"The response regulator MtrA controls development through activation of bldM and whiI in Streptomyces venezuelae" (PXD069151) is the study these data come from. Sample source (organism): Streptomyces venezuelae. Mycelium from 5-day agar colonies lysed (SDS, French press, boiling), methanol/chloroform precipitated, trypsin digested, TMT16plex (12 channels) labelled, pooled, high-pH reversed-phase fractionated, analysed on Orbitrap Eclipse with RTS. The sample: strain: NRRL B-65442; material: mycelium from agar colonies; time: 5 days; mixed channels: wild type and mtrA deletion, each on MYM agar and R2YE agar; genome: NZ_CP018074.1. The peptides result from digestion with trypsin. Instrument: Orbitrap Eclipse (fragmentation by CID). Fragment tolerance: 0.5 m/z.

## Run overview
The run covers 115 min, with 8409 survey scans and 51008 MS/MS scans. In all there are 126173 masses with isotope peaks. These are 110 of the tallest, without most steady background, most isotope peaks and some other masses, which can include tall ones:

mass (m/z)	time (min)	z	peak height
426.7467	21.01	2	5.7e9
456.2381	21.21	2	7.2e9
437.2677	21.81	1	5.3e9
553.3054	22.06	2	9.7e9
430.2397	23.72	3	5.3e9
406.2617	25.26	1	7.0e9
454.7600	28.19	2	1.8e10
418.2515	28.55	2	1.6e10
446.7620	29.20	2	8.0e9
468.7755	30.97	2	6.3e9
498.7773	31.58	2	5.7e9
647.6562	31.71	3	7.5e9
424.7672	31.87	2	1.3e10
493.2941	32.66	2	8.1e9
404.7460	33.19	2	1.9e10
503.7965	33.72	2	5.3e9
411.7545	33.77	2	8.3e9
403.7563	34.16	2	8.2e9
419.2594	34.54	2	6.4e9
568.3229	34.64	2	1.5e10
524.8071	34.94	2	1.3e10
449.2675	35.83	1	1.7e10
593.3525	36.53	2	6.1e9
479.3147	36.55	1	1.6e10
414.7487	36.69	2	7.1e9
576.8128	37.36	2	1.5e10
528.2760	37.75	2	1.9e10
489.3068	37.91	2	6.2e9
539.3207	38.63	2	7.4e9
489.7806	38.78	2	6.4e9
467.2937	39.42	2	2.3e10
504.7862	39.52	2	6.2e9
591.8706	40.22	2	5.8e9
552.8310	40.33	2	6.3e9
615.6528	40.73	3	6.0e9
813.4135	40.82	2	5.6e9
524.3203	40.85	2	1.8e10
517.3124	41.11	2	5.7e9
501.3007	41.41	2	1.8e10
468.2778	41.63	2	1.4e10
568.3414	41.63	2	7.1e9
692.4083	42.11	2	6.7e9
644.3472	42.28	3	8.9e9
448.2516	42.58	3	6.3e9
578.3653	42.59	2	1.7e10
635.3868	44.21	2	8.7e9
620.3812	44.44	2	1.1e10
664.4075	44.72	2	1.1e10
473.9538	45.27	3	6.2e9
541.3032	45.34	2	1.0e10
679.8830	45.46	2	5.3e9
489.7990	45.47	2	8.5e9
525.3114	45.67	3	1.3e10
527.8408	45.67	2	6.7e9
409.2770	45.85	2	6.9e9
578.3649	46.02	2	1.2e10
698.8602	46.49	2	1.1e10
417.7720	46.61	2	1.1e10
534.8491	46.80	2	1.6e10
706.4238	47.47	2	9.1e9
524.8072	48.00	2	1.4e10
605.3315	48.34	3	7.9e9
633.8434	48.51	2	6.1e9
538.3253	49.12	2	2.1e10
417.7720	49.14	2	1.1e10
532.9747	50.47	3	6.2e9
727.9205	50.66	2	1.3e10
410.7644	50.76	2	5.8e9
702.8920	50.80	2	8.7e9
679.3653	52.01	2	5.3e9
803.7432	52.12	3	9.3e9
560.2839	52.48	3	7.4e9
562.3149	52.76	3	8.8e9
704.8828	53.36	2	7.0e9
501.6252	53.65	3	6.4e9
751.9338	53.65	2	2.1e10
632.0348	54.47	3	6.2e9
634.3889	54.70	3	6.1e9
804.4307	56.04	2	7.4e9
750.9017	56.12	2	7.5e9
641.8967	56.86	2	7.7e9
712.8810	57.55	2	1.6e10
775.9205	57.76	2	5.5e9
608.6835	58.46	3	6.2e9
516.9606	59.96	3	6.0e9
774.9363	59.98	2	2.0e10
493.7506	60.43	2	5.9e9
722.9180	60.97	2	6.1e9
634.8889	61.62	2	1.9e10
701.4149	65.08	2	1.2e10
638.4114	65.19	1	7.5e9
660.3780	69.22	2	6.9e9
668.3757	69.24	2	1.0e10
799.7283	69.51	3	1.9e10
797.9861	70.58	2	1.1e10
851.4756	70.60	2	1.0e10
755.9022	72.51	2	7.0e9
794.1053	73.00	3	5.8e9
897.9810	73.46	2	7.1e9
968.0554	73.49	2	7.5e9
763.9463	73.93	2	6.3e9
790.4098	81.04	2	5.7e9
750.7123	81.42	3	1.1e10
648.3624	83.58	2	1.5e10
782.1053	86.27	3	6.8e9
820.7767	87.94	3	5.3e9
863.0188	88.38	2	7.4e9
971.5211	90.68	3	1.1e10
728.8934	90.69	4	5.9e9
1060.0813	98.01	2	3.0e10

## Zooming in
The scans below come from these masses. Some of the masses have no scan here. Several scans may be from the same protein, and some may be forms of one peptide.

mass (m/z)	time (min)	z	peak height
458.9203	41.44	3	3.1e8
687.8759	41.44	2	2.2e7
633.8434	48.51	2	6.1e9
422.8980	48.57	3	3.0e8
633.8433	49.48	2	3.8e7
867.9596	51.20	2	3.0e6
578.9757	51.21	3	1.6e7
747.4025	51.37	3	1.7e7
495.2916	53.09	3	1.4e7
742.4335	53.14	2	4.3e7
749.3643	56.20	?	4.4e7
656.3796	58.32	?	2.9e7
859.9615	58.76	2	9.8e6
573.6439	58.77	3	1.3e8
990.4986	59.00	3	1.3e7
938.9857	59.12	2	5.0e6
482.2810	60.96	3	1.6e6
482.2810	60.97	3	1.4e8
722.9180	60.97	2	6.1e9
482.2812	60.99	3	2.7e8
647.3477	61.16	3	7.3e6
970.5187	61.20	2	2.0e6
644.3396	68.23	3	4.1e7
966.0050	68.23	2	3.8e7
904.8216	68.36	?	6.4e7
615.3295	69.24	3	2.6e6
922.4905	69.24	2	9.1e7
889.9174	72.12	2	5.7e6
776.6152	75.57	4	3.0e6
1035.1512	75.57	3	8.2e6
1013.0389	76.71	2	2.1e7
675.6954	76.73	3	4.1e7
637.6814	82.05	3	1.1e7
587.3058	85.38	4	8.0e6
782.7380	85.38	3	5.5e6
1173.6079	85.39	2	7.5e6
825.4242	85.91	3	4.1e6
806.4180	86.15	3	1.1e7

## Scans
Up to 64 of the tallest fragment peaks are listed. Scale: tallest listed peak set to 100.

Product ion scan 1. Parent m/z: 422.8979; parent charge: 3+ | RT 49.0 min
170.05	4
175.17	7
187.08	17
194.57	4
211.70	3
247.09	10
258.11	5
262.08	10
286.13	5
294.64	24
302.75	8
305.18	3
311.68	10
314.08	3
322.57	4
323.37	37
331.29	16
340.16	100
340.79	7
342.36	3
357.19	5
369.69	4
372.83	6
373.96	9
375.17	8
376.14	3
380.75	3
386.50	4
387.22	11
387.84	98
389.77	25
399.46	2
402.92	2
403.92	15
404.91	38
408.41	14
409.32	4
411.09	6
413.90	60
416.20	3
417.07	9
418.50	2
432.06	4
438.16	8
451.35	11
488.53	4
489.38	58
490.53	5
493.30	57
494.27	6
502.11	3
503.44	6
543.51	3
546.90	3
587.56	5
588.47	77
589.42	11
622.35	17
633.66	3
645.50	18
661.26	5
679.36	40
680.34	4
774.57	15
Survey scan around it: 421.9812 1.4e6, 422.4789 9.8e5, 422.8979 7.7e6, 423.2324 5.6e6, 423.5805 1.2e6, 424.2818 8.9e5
Identified fragments: 175.17 y1; 247.09 y4(2+); 262.08 y2; 311.68 y5(2+); 323.37 b4(2+); 331.29 y6-H2O(2+); 340.16 y6(2+); 387.84 b5(2+); 389.77 y7(2+); 417.07 parent-H2O(3+); 418.50 b1; 489.38 b2; 490.53 b2+i; 493.30 y4; 494.27 y4+i; 546.90 b8(2+); 588.47 b3; 589.42 b3+i; 622.35 y5; 645.50 b4; 679.36 y6; 680.34 y6+i; 774.57 b5
Top candidate: (tmtpro)-LAVGEAC(cam)SR (confidence 99%)
From: ATP-binding protein (DEJ46_21620, A0A5P2AYZ8)

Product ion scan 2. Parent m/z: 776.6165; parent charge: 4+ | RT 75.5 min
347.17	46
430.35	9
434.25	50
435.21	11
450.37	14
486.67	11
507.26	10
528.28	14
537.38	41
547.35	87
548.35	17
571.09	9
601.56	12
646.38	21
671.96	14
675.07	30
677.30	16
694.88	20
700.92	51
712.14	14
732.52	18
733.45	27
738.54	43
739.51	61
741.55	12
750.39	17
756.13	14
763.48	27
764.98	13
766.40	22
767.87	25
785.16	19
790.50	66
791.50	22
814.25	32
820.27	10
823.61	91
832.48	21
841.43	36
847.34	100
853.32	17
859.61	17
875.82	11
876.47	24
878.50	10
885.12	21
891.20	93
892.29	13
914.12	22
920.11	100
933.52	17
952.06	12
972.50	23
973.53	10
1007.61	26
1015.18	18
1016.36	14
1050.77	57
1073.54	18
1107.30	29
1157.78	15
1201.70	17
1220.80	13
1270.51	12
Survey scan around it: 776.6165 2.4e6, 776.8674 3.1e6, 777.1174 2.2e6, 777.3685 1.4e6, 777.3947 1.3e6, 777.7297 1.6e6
Identified fragments: 347.17 y3; 434.25 y4; 435.21 y4+i; 547.35 y5; 548.35 y5+i; 646.38 y6; 677.30 y13(2+); 733.45 y7; 739.51 b9(2+); 790.50 y8; 791.50 y8+i; 814.25 y16(2+); 841.43 b4-H2O; 878.50 y17(2+); 933.52 b13(2+); 952.06 y18(2+); 972.50 b5; 973.53 b5+i; 1015.18 b14(2+); 1050.77 b15(2+); 1073.54 b6; 1107.30 b16(2+); 1157.78 b17(2+); 1201.70 b7
Top candidate: (tmtpro)-YDEM(ox)LTQM(ox)ESVSDYALTGSVISGDR (confidence 99%)
From: L-glutamate gamma-semialdehyde dehydrogenase (pruA, A0A5P2APZ4)

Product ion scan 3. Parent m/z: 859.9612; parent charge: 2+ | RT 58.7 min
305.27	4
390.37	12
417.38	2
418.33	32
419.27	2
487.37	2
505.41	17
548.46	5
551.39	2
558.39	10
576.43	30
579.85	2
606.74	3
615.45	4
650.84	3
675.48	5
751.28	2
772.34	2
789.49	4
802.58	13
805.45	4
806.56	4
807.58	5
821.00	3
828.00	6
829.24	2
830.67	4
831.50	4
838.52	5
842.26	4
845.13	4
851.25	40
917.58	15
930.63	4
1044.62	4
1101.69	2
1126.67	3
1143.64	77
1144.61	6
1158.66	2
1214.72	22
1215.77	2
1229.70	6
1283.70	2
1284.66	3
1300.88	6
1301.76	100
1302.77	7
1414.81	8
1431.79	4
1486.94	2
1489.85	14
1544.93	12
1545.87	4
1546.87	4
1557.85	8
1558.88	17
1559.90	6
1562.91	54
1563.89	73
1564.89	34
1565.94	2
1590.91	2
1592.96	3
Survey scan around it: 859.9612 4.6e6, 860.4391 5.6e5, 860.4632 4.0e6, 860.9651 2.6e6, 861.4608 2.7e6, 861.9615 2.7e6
Identified fragments: 390.37 a1; 418.33 b1; 487.37 b2-H2O; 505.41 b2; 548.46 a3; 558.39 b3-H2O; 576.43 b3; 675.48 y7; 789.49 y8; 802.58 b5; 851.25 parent-H2O(2+); 917.58 y9; 930.63 b6; 1044.62 b7; 1101.69 b8; 1126.67 y11-NH3; 1143.64 y11; 1144.61 y11+i; 1158.66 b9; 1214.72 y12; 1215.77 y12+i; 1229.70 b10; 1284.66 y13-NH3; 1300.88 b11; 1301.76 y13; 1302.77 y13+i; 1414.81 b12-NH3; 1431.79 b12; 1544.93 b13; 1545.87 b13+i
Top candidate: (tmtpro)-ISAPEQNGGAAMLR (confidence 99%)
From: Deferrochelatase (DEJ51_16155, A0A5P2DXY1)

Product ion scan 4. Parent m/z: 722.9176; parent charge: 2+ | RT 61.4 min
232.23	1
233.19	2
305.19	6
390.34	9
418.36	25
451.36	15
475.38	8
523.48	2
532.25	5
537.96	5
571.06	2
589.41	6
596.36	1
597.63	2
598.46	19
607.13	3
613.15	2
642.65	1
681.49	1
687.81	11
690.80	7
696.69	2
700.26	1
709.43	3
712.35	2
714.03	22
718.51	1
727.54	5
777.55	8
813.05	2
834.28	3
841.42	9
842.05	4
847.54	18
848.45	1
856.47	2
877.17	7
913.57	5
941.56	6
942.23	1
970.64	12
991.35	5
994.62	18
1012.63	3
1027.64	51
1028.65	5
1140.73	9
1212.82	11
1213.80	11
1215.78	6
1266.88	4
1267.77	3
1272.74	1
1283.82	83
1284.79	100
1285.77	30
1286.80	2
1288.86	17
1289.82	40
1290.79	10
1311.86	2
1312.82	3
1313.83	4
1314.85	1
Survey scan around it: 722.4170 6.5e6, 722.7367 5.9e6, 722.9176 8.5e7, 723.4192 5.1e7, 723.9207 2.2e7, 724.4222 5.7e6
Identified fragments: 390.34 a1; 418.36 b1; 451.36 y1; 475.38 b2; 589.41 b4; 598.46 y2; 709.43 y3-H2O; 714.03 parent-H2O(2+); 718.51 b5; 727.54 y3; 847.54 b6; 848.45 b6+i; 856.47 y4; 913.57 y5; 970.64 y6; 994.62 b7; 1027.64 y7; 1028.65 y7+i
Top candidate: (tmtpro)-LGGGEEFK(tmtpro) (confidence 99%)
From: L-glutamate gamma-semialdehyde dehydrogenase (pruA, A0A5P2APZ4)

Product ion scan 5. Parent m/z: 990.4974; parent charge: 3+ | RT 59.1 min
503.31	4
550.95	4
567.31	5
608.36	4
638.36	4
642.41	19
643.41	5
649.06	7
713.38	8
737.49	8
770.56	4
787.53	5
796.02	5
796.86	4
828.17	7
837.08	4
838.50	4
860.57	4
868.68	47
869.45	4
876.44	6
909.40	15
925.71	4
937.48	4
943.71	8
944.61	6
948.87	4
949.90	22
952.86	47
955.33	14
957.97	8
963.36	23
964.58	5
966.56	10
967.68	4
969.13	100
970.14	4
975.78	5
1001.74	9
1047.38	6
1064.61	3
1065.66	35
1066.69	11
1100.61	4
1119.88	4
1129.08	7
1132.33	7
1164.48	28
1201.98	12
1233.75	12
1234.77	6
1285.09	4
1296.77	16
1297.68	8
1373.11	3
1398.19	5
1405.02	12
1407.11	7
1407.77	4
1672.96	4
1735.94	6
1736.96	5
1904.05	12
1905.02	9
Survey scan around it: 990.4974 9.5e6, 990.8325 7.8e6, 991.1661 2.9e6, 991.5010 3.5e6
Identified fragments: 550.95 y10(2+); 567.31 b2; 638.36 b3; 642.41 y6; 643.41 y6+i; 649.06 y12(2+); 737.49 b4; 770.56 y14(2+); 828.17 b13-H2O(2+); 837.08 b13(2+); 838.50 b5; 868.68 y16(2+); 876.44 y8; 952.86 y18(2+); 963.36 y9; 966.56 b6; 967.68 b6+i; 1047.38 b17(2+); 1065.66 b7; 1066.69 b7+i; 1100.61 y10; 1164.48 b19(2+); 1201.98 y23(2+); 1233.75 b9; 1234.77 b9+i; 1296.77 y12; 1297.68 y12+i; 1407.77 y13-H2O; 1672.96 b13; 1735.94 y16; 1736.96 y16+i; 1904.05 y18; 1905.02 y18+i
Top candidate: (tmtpro)-M(ox)DAVTQVPAPVNEPVHSYAPGSPER selected as M+1 (confidence 60%) or (tmtpro)-M(ox)DAVTQVPAPVN(deam)EPVHSYAPGSPER (confidence 35%)
A deamidated peptide is hard to tell from a heavier isotope of the unmodified one.
From: L-glutamate gamma-semialdehyde dehydrogenase (pruA, A0A5P2APZ4)

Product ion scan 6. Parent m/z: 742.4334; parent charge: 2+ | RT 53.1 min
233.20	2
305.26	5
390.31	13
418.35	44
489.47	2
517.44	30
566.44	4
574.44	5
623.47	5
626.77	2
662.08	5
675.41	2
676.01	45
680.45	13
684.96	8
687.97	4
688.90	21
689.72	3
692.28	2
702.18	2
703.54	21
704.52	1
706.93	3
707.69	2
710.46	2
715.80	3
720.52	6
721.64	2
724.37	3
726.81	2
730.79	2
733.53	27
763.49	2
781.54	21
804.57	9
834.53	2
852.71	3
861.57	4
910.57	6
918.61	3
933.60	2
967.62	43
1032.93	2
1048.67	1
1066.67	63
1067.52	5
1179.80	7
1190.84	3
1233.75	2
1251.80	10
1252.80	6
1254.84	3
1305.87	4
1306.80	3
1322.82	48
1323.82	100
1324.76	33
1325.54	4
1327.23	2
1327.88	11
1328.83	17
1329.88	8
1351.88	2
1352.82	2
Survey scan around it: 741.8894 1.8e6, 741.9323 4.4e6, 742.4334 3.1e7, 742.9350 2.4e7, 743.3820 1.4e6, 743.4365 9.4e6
Identified fragments: 390.31 a1; 418.35 b1; 489.47 a2; 517.44 b2; 566.44 y2; 574.44 b3; 623.47 y3; 676.01 b8(2+); 680.45 y4; 703.54 b4; 704.52 b4+i; 733.53 parent-H2O(2+); 763.49 y5-H2O; 781.54 y5; 804.57 b5; 861.57 b6; 910.57 y6; 918.61 b7; 967.62 y7; 1048.67 y8-H2O; 1066.67 y8; 1067.52 y8+i
Top candidate: (tmtpro)-IVGETGGK(tmtpro)D (confidence 90%) or (tmtpro)-LVGETGGK(tmtpro)D (confidence 10%)
Leucine and isoleucine cannot be told apart here.
From: L-glutamate gamma-semialdehyde dehydrogenase (pruA, A0A5P2APZ4)

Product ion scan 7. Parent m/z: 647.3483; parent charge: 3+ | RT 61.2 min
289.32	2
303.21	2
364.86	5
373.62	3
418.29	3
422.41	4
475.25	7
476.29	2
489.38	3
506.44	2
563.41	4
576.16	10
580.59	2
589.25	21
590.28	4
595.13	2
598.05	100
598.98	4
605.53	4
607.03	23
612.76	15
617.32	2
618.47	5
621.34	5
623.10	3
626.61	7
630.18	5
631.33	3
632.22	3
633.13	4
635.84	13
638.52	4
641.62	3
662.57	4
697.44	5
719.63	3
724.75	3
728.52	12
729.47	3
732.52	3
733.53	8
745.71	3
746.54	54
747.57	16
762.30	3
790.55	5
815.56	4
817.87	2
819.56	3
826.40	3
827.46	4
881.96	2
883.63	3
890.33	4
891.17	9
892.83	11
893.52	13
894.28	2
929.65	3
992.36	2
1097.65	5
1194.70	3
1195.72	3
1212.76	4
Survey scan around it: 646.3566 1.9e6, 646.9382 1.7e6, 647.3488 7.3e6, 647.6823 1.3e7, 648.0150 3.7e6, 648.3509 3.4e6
Identified fragments: 289.32 y2; 418.29 b1; 475.25 y3; 476.29 y3+i; 489.38 b2; 506.44 b7(2+); 563.41 b8(2+); 598.05 y11(2+); 607.03 b9(2+); 618.47 b3; 728.52 y6 or b4-H2O; 733.53 b12(2+); 746.54 b4; 747.57 b4+i; 883.63 b14(2+); 929.65 y8; 1097.65 y10; 1212.76 b9
Top candidate: (tmtpro)-LAEQPPANSPGVWNR (confidence 99%)
From: L-glutamate gamma-semialdehyde dehydrogenase (pruA, A0A5P2APZ4)

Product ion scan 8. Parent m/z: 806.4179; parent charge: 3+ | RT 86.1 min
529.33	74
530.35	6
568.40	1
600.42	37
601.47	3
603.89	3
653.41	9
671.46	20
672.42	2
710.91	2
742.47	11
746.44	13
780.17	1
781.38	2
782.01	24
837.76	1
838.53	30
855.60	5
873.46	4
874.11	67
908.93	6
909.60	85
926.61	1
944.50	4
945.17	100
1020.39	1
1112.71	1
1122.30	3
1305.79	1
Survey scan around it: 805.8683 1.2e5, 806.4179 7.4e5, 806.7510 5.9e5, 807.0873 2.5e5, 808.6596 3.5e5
Identified fragments: 529.33 y4; 530.35 y4+i; 600.42 y5; 601.47 y5+i; 603.89 b9(2+); 653.41 b10(2+) or y6-H2O; 671.46 y6; 672.42 y6+i; 742.47 y7; 746.44 b12(2+); 782.01 b13(2+); 838.53 b14(2+); 855.60 y8; 874.11 b15(2+); 909.60 b16(2+); 926.61 y9; 945.17 b17(2+); 1112.71 y11; 1122.30 b20(2+); 1305.79 b10
Top candidate: (tmtpro)-ATTQDAQDAVDAALAAAPAWR (confidence 90%)
From: L-glutamate gamma-semialdehyde dehydrogenase (pruA, A0A5P2APZ4)

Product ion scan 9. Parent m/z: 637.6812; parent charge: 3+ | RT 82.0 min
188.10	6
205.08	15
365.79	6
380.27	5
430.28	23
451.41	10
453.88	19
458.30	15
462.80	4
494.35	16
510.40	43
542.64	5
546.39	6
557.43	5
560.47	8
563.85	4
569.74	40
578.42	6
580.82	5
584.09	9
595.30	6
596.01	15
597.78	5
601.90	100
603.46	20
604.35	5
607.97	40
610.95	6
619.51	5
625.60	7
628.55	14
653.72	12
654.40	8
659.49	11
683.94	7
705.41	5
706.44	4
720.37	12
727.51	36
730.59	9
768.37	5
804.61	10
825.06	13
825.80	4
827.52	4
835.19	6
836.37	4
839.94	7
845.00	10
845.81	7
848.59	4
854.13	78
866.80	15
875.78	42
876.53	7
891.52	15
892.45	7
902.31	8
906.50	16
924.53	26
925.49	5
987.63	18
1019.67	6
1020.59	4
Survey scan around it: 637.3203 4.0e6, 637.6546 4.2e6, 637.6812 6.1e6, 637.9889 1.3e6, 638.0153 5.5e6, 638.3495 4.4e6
Identified fragments: 205.08 y1; 430.28 b5(2+); 458.30 y4; 494.35 b6(2+); 546.39 b2; 659.49 b3; 683.94 b10(2+); 727.51 b11(2+); 730.59 b4; 804.61 b13(2+); 827.52 y8; 845.00 b14-H2O(2+); 854.13 b14(2+); 906.50 y9-H2O; 924.53 y9; 925.49 y9+i; 987.63 b6
Top candidate: (tmtpro)-QILAEQPPANSPGVW (confidence 90%)
From: L-glutamate gamma-semialdehyde dehydrogenase (pruA, A0A5P2APZ4)

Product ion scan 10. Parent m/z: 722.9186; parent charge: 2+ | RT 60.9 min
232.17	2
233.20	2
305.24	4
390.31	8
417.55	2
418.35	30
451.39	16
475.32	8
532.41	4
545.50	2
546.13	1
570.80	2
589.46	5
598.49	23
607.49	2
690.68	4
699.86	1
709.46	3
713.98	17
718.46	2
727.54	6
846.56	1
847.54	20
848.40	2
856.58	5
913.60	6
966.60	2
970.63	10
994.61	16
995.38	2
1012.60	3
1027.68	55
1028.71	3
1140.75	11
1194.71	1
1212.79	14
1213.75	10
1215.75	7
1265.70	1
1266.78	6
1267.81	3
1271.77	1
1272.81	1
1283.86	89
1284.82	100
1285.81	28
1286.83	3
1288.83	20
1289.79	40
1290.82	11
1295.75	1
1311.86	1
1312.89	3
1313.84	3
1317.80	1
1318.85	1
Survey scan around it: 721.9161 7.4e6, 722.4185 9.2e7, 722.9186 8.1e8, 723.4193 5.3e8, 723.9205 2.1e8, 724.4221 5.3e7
Same precursor as scan 4. Shared peaks include that scan's b7, y1, y2, y3, y4, y5, y6 and y7.
Identified fragments: 390.31 a1; 418.35 b1; 451.39 y1; 475.32 b2; 532.41 b3; 589.46 b4; 598.49 y2; 709.46 y3-H2O; 713.98 parent-H2O(2+); 718.46 b5; 727.54 y3; 847.54 b6; 848.40 b6+i; 856.58 y4; 913.60 y5; 966.60 a7; 970.63 y6; 994.61 b7; 1027.68 y7; 1028.71 y7+i
Top candidate: (tmtpro)-LGGGEEFK(tmtpro) (confidence 99%)
From: L-glutamate gamma-semialdehyde dehydrogenase (pruA, A0A5P2APZ4)

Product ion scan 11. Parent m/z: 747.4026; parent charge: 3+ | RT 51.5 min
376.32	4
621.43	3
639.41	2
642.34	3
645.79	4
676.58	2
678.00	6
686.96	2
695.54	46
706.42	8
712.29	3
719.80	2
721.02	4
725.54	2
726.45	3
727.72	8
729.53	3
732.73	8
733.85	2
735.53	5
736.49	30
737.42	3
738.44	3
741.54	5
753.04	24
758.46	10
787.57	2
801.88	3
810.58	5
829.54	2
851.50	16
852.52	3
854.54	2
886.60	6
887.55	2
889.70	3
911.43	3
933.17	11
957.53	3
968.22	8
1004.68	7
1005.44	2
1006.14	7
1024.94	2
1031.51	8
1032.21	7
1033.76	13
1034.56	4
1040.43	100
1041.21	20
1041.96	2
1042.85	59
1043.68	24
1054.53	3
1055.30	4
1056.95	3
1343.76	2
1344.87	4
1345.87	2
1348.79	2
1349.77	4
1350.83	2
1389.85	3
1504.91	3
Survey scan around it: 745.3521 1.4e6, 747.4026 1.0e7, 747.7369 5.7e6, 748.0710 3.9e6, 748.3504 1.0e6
Identified fragments: 376.32 b1; 621.43 b4; 678.00 b8(2+); 695.54 y10(2+); 706.42 b9(2+); 736.49 b5; 737.42 b5+i; 753.04 y11(2+); 758.46 y6; 810.58 y12(2+); 829.54 y7; 851.50 b6; 852.52 b6+i; 886.60 y8; 887.55 y8+i; 889.70 y14(2+); 933.17 y15(2+); 957.53 y9; 968.22 b14(2+); 1033.76 b15(2+); 1389.85 y10; 1504.91 y11
Top candidate: (tmtpro)-ASGTN(deam)DK(tmtpro)AGAPQNLMR (confidence 99%)
From: L-glutamate gamma-semialdehyde dehydrogenase (pruA, A0A5P2APZ4)

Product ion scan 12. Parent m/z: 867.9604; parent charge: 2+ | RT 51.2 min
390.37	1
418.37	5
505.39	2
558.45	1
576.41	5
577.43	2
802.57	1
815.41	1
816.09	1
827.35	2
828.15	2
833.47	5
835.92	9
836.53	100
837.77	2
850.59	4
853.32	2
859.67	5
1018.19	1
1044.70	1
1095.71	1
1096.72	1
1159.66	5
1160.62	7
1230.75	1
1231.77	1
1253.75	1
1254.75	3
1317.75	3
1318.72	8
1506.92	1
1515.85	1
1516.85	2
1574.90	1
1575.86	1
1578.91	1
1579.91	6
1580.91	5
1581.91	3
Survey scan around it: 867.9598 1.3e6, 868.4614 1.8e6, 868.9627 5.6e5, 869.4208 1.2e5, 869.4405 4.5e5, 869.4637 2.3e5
Relative to scan 3, the neutral mass is about 16.00 Da heavier. The peaks in common include that scan's b1, b2, b3 and b5. Moved by the same mass: scan 3's y11 to 1159.66, y13 to 1317.75.
Identified fragments: 390.37 a1; 418.37 b1; 505.39 b2; 558.45 b3-H2O; 576.41 b3; 802.57 b5; 1159.66 y11; 1317.75 y13
Top candidate: (tmtpro)-ISAPEQNGGAAM(ox)LR (confidence 90%)
From: Deferrochelatase (DEJ51_16155, A0A5P2DXY1)

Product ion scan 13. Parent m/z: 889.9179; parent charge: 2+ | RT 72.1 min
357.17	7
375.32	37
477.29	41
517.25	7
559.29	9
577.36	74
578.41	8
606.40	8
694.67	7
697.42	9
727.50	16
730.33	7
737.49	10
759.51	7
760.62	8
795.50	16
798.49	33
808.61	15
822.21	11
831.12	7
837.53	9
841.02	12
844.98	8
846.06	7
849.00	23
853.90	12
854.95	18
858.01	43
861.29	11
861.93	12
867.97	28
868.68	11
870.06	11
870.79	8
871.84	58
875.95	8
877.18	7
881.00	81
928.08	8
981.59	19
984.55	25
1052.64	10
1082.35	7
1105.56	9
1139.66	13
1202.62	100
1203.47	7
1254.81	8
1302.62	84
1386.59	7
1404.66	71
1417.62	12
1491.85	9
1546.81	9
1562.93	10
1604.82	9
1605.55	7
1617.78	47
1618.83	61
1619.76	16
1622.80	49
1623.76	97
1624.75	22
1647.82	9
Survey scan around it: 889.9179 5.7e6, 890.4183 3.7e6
Identified fragments: no ion series assigned
Top candidate: unidentified

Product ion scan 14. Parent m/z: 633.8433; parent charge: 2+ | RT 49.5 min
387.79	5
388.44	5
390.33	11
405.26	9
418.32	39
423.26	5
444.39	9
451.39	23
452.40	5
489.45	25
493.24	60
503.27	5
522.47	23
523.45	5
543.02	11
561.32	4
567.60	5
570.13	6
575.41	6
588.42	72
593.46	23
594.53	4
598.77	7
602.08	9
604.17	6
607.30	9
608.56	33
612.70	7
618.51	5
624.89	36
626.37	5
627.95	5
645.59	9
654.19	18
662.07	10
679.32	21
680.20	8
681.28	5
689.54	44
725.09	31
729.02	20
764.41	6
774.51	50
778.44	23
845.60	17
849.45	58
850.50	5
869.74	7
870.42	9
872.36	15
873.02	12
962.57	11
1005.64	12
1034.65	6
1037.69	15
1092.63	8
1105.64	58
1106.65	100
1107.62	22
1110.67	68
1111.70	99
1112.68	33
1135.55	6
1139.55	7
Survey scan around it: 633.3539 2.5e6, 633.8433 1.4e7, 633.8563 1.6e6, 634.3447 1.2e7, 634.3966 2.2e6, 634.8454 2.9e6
The same neutral mass as scan 1, in a different charge state. Recurring here: scan 1's b1, b2, b3, b4, b5, y4 and y6.
Identified fragments: 390.33 a1; 405.26 y3-NH3; 418.32 b1; 489.45 b2; 493.24 y4; 588.42 b3; 624.89 parent-H2O(2+); 645.59 b4; 679.32 y6; 680.20 y6+i; 774.51 b5; 778.44 y7; 845.60 b6; 849.45 y8; 850.50 y8+i; 1005.64 b7; 1092.63 b8
Top candidate: (tmtpro)-LAVGEAC(cam)SR (confidence 99%)
From: ATP-binding protein (DEJ46_21620, A0A5P2AYZ8)

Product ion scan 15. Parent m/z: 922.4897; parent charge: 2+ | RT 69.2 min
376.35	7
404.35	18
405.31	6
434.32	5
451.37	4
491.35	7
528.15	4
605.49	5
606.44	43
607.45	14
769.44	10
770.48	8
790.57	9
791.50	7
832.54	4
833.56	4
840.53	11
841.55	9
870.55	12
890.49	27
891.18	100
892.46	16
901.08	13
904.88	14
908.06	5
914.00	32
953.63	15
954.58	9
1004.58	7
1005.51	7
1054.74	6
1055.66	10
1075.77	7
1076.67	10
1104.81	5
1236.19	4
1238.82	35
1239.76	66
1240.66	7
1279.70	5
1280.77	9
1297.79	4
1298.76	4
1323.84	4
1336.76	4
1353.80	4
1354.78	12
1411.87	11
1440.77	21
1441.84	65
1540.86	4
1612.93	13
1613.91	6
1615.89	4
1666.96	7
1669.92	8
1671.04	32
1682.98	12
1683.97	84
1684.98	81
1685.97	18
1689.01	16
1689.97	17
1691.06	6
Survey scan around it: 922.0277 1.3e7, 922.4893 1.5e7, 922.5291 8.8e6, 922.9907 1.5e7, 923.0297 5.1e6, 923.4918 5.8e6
Identified fragments: 376.35 a1; 404.35 b1; 405.31 b1+i; 434.32 y4; 491.35 b2; 606.44 b3; 607.45 b3+i; 769.44 b4; 790.57 y8; 840.53 b5; 953.63 b6; 954.58 b6+i; 1004.58 y10; 1054.74 b7; 1075.77 y11; 1238.82 y12; 1279.70 b10-H2O; 1280.77 b10-NH3; 1297.79 b10; 1336.76 y13-NH3; 1353.80 y13; 1440.77 y14; 1669.92 b14
Top candidate: (tmtpro)-VSDYALTGSVISGDR (confidence 99%)
From: L-glutamate gamma-semialdehyde dehydrogenase (pruA, A0A5P2APZ4)

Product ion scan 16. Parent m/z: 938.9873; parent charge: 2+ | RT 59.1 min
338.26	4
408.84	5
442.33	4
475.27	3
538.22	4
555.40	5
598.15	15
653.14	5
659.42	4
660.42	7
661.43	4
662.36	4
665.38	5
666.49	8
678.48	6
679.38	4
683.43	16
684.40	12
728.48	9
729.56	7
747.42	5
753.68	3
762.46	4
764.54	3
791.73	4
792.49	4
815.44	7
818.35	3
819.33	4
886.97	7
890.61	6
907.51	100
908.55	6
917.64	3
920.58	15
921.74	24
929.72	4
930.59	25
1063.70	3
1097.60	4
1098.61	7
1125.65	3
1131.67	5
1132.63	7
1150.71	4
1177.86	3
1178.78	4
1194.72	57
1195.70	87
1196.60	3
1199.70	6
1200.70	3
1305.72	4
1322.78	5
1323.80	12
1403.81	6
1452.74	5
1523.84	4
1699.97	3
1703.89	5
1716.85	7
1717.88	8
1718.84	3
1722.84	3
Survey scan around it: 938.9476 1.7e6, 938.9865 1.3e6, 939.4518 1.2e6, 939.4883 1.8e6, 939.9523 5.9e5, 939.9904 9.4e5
Compared with scan 7, the neutral mass is about 63.06 Da lighter. Recurring here: that scan's y3, y10 and y11(2+). Shifted by that mass: scan 7's b3 to 555.40 (b5 here), b4 to 683.43 (b6 here).
Identified fragments: 338.26 b3-NH3; 475.27 y3; 538.22 b5-NH3; 555.40 b5; 598.15 y11(2+); 665.38 b6-H2O; 666.49 b6-NH3; 683.43 b6; 728.48 y6; 762.46 b7-H2O; 815.44 y7; 920.58 a9; 1097.60 y10; 1131.67 b11-H2O; 1132.63 b11-NH3; 1194.72 y11; 1305.72 y12-NH3; 1322.78 y12
Top candidate: QILAEQPPANSPGVWNR (confidence 99%)
From: L-glutamate gamma-semialdehyde dehydrogenase (pruA, A0A5P2APZ4)

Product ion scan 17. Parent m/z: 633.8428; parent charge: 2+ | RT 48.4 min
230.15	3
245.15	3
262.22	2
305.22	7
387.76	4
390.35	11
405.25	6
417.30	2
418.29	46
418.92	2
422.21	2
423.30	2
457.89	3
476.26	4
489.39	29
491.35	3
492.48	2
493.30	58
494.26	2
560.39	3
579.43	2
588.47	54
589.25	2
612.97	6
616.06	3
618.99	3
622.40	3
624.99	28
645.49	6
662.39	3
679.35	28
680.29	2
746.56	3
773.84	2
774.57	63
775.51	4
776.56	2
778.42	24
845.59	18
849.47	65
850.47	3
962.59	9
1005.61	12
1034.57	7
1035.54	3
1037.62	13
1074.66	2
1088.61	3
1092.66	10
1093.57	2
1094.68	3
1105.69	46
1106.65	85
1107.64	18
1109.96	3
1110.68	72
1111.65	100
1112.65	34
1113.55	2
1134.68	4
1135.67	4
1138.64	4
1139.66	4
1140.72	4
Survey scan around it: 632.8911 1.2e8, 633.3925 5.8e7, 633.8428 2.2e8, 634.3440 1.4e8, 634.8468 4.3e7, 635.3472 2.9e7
The same neutral mass as scan 1, at another charge. Shared peaks include scan 1's b2, b3, b4, b5, y2, y4, y5 and y6.
Identified fragments: 245.15 y2-NH3; 262.22 y2; 390.35 a1; 405.25 y3-NH3; 418.29 b1; 422.21 y3; 476.26 y4-NH3; 489.39 b2; 493.30 y4; 494.26 y4+i; 560.39 a3; 588.47 b3; 622.40 y5; 624.99 parent-H2O(2+); 645.49 b4; 662.39 y6-NH3; 679.35 y6; 680.29 y6+i; 746.56 a5; 774.57 b5; 775.51 b5+i; 778.42 y7; 845.59 b6; 849.47 y8; 850.47 y8+i; 1005.61 b7; 1074.66 b8-H2O; 1092.66 b8; 1093.57 b8+i
Top candidate: (tmtpro)-LAVGEAC(cam)SR (confidence 99%)
From: ATP-binding protein (DEJ46_21620, A0A5P2AYZ8)

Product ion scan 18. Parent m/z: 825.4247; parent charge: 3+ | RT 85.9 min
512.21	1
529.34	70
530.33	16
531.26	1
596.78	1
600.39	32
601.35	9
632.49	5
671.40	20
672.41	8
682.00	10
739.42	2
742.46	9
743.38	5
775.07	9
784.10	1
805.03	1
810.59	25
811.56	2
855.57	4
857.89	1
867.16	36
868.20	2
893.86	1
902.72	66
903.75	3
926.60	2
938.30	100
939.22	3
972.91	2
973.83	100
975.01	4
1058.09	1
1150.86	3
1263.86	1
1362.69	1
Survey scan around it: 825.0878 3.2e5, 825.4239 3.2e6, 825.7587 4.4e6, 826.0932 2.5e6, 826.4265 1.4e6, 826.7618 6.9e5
Against scan 8, the neutral mass is about 57.02 Da heavier. Shared peaks include scan 8's y4, y5, y6, y7, y8 and y9. Shifted by that mass, divided by the ion's charge: that scan's b9(2+) to 632.49 (b10(2+) here), b10 to 1362.69 (b11 here), b12(2+) to 775.07 (b13(2+) here), b13(2+) to 810.59 (b14(2+) here), b14(2+) to 867.16 (b15(2+) here).
Identified fragments: 529.34 y4; 530.33 y4+i; 600.39 y5; 601.35 y5+i; 632.49 b10(2+); 671.40 y6; 672.41 y6+i; 682.00 b11(2+); 742.46 y7; 743.38 y7+i; 775.07 b13(2+); 810.59 b14(2+); 855.57 y8; 867.16 b15(2+); 902.72 b16(2+); 926.60 y9; 938.30 b17(2+); 973.83 b18(2+); 1150.86 b21(2+); 1362.69 b11
Top candidate: (tmtpro)-GATTQDAQDAVDAALAAAPAWR (confidence 90%)
From: L-glutamate gamma-semialdehyde dehydrogenase (pruA, A0A5P2APZ4)

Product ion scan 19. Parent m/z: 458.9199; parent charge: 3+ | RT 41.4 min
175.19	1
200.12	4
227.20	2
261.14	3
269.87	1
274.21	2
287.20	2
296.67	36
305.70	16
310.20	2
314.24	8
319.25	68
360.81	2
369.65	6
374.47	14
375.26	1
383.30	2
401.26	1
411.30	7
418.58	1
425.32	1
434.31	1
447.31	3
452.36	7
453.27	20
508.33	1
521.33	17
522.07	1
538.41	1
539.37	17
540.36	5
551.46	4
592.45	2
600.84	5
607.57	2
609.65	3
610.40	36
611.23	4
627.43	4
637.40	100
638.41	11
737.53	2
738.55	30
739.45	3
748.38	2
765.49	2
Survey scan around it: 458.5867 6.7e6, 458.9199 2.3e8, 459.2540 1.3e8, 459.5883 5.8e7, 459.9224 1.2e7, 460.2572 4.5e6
Identified fragments: 274.21 y2; 305.70 b3(2+); 319.25 y5(2+); 374.47 y6-H2O(2+); 383.30 y6(2+); 411.30 y3; 452.36 b1; 521.33 b2-H2O; 539.37 b2; 551.46 b7(2+); 600.84 b8(2+); 610.40 b3; 611.23 b3+i; 637.40 y5; 638.41 y5+i; 738.55 b4; 739.45 b4+i; 748.38 y6-NH3; 765.49 y6
Top candidate: (tmtpro)-FSAQPEHVR (confidence 99%)
From: ATP-binding protein (DEJ46_21620, A0A5P2AYZ8)

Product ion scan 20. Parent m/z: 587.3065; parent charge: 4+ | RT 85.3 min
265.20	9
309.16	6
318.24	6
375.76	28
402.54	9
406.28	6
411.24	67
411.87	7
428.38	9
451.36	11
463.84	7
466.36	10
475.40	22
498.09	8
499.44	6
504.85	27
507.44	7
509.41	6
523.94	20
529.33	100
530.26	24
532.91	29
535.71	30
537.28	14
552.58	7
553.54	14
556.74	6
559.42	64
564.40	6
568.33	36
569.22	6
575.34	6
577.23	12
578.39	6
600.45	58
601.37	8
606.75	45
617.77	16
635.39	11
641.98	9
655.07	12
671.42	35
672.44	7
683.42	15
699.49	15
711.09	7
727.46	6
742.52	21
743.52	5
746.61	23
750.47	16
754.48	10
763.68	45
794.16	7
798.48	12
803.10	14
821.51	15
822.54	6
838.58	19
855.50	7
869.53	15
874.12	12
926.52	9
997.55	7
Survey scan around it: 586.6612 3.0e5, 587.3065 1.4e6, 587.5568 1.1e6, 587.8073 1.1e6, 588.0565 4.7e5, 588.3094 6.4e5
Against scan 8, this peptide measures about 71.03 Da lighter. The peaks in common include that scan's y4, y5, y6, y7, y8 and y9. Moved by the same mass, divided by the ion's charge: scan 8's b9(2+) to 568.33 (b8(2+) here), b12(2+) to 711.09 (b11(2+) here), b13(2+) to 746.61 (b12(2+) here), b14(2+) to 803.10 (b13(2+) here), b16(2+) to 874.12 (b15(2+) here).
Identified fragments: 265.20 y4(2+); 406.28 b1; 411.24 b5(2+); 428.38 y8(2+); 463.84 y9(2+); 499.44 y10(2+); 507.44 b2; 529.33 y4; 530.26 y4+i; 568.33 b8(2+); 600.45 y5; 601.37 y5+i; 606.75 y12(2+); 635.39 b3; 641.98 y13(2+); 671.42 y6; 672.44 y6+i; 699.49 y14(2+); 711.09 b11(2+); 742.52 y7; 743.52 y7+i; 746.61 b12(2+); 750.47 b4; 754.48 y15-H2O(2+); 763.68 y15(2+); 794.16 b13-H2O(2+); 803.10 b13(2+); 821.51 b5; 822.54 b5+i; 838.58 b14(2+) or y8-NH3; 855.50 y8; 874.12 b15(2+); 926.52 y9; 997.55 y10
Top candidate: (tmtpro)-TTQDAQDAVDAALAAAPAWR (confidence 99%)
From: L-glutamate gamma-semialdehyde dehydrogenase (pruA, A0A5P2APZ4)

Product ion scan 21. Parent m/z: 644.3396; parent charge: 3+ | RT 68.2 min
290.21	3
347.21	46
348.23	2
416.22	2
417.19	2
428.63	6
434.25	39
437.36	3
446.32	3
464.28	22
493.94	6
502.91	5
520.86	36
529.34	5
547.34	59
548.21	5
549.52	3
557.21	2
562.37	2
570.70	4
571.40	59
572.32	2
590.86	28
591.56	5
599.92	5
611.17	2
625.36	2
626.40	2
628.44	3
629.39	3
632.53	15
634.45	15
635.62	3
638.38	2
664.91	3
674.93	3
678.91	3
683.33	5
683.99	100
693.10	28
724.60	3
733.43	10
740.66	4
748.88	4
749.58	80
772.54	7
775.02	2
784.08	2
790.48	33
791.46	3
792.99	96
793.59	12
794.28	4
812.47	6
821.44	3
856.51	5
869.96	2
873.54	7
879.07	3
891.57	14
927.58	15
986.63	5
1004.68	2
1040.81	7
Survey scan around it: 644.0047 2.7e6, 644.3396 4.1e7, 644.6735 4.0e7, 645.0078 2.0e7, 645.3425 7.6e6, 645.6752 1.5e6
Relative to scan 15, the neutral mass is about 87.03 Da heavier. The peaks in common include that scan's y4, y8 and y10. Shifted by that mass: scan 15's b4 to 856.51 (b5 here), b5 to 927.58 (b6 here).
Identified fragments: 290.21 y2; 347.21 y3; 416.22 y4-H2O; 434.25 y4; 446.32 y9(2+); 464.28 b6(2+); 502.91 y10(2+); 520.86 b7(2+); 547.34 y5; 548.21 y5+i; 571.40 b8(2+); 590.86 b9-H2O(2+); 599.92 b9(2+); 628.44 y6-H2O; 634.45 b10-H2O(2+); 683.99 b11-H2O(2+); 693.10 b11(2+); 733.43 y7; 749.58 b12(2+); 790.48 y8; 791.46 y8+i; 792.99 b13(2+); 856.51 b5; 873.54 y9-H2O; 879.07 b15(2+); 891.57 y9; 927.58 b6; 986.63 y10-H2O; 1004.68 y10
Top candidate: (tmtpro)-SVSDYALTGSVISGDR (confidence 99%)
From: L-glutamate gamma-semialdehyde dehydrogenase (pruA, A0A5P2APZ4)

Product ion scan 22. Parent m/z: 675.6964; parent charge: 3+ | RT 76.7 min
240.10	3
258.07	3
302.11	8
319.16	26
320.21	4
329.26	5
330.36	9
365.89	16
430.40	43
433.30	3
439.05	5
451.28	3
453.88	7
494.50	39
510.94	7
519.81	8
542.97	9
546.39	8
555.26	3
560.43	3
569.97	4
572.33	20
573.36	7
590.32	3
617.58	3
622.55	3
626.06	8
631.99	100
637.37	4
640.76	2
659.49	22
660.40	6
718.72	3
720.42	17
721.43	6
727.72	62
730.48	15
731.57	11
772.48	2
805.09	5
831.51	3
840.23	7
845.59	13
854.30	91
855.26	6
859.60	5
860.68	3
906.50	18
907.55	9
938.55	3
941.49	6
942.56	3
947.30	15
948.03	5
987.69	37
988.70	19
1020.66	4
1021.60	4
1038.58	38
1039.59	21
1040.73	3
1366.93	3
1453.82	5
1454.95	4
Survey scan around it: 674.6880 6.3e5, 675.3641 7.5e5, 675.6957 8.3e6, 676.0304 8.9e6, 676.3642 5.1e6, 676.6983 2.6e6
Compared with scan 9, the neutral mass is about 114.05 Da heavier. Shared peaks include scan 9's b2, b3, b4, b5(2+), b6, b6(2+), b11(2+) and b14(2+). Shifted by that mass: scan 9's y1 to 319.16 (y2 here), y4 to 572.33 (y5 here), y8 to 941.49 (y9 here), y9 to 1038.58 (y10 here).
Identified fragments: 302.11 y2-NH3; 319.16 y2; 330.36 b3(2+); 365.89 b4(2+); 430.40 b5(2+); 433.30 b1; 494.50 b6(2+); 542.97 b7(2+); 546.39 b2; 555.26 y5-NH3; 572.33 y5; 573.36 y5+i; 659.49 b3; 660.40 b3+i; 727.72 b11(2+); 730.48 b4; 854.30 b14(2+); 859.60 b5; 860.68 b5+i; 941.49 y9; 942.56 y9+i; 947.30 b15(2+); 987.69 b6; 988.70 b6+i; 1038.58 y10; 1039.59 y10+i; 1366.93 b10; 1453.82 b11; 1454.95 b11+i
Top candidate: (tmtpro)-QILAEQPPANSPGVWN (confidence 99%)
From: L-glutamate gamma-semialdehyde dehydrogenase (pruA, A0A5P2APZ4)

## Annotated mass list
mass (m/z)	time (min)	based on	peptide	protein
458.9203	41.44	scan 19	(tmtpro)-FSAQPEHVR	ATP-binding protein (A0A5P2AYZ8)
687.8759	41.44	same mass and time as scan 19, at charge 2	(tmtpro)-FSAQPEHVR	ATP-binding protein (A0A5P2AYZ8)
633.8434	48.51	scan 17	(tmtpro)-LAVGEAC(cam)SR	ATP-binding protein (A0A5P2AYZ8)
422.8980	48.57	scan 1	(tmtpro)-LAVGEAC(cam)SR	ATP-binding protein (A0A5P2AYZ8)
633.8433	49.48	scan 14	(tmtpro)-LAVGEAC(cam)SR	ATP-binding protein (A0A5P2AYZ8)
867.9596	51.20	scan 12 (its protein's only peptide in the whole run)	(tmtpro)-ISAPEQNGGAAM(ox)LR	Deferrochelatase (A0A5P2DXY1) (rests on one peptide)
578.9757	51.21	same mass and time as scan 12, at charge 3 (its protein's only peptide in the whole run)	(tmtpro)-ISAPEQNGGAAM(ox)LR	Deferrochelatase (A0A5P2DXY1) (rests on one peptide)
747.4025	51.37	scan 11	(tmtpro)-ASGTN(deam)DK(tmtpro)AGAPQNLMR	pruA
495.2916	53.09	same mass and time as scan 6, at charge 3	(tmtpro)-IVGETGGK(tmtpro)D	pruA
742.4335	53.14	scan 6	(tmtpro)-IVGETGGK(tmtpro)D	pruA
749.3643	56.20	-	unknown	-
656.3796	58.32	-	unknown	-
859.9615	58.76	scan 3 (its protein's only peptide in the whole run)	(tmtpro)-ISAPEQNGGAAMLR	Deferrochelatase (A0A5P2DXY1) (rests on one peptide)
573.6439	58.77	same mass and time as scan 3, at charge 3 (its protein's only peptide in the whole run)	(tmtpro)-ISAPEQNGGAAMLR	Deferrochelatase (A0A5P2DXY1) (rests on one peptide)
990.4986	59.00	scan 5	(tmtpro)-M(ox)DAVTQVPAPVNEPVHSYAPGSPER selected as M+1 (uncertain)	pruA
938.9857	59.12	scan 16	QILAEQPPANSPGVWNR	pruA
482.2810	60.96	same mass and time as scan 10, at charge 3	(tmtpro)-LGGGEEFK(tmtpro)	pruA
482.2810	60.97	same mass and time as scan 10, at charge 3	(tmtpro)-LGGGEEFK(tmtpro)	pruA
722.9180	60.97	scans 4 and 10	(tmtpro)-LGGGEEFK(tmtpro)	pruA
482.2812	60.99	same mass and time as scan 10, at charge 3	(tmtpro)-LGGGEEFK(tmtpro)	pruA
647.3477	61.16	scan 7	(tmtpro)-LAEQPPANSPGVWNR	pruA
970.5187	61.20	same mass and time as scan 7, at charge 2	(tmtpro)-LAEQPPANSPGVWNR	pruA
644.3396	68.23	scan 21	(tmtpro)-SVSDYALTGSVISGDR	pruA
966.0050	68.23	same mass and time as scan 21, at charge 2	(tmtpro)-SVSDYALTGSVISGDR	pruA
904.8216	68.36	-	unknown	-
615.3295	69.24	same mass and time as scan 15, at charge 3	(tmtpro)-VSDYALTGSVISGDR	pruA
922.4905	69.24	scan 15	(tmtpro)-VSDYALTGSVISGDR	pruA
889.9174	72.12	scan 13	unknown	-
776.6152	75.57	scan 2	(tmtpro)-YDEM(ox)LTQM(ox)ESVSDYALTGSVISGDR	pruA
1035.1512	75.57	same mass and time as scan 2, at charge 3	(tmtpro)-YDEM(ox)LTQM(ox)ESVSDYALTGSVISGDR	pruA
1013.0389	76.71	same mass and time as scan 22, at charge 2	(tmtpro)-QILAEQPPANSPGVWN	pruA
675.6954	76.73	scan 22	(tmtpro)-QILAEQPPANSPGVWN	pruA
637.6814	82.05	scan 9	(tmtpro)-QILAEQPPANSPGVW	pruA
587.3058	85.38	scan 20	(tmtpro)-TTQDAQDAVDAALAAAPAWR	pruA
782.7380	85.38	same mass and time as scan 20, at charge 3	(tmtpro)-TTQDAQDAVDAALAAAPAWR	pruA
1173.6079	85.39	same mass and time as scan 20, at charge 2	(tmtpro)-TTQDAQDAVDAALAAAPAWR	pruA
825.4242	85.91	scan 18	(tmtpro)-GATTQDAQDAVDAALAAAPAWR	pruA
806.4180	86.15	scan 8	(tmtpro)-ATTQDAQDAVDAALAAAPAWR	pruA

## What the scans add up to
- Scans 1, 14, 17 and 19: 2 peptides of ATP-binding protein (DEJ46_21620, A0A5P2AYZ8). These scans cover residues 8-16 and 41-49 of its 152 residues.
- Scans 2, 4, 5, 6, 7, 8, 9, 10, 11, 15, 16, 18, 20, 21 and 22: 14 peptides of L-glutamate gamma-semialdehyde dehydrogenase (pruA, A0A5P2APZ4). These scans cover residues 1-25, 52-59, 75-96, 158-174, 291-299, 443-467 and 505-520 of its 543 residues.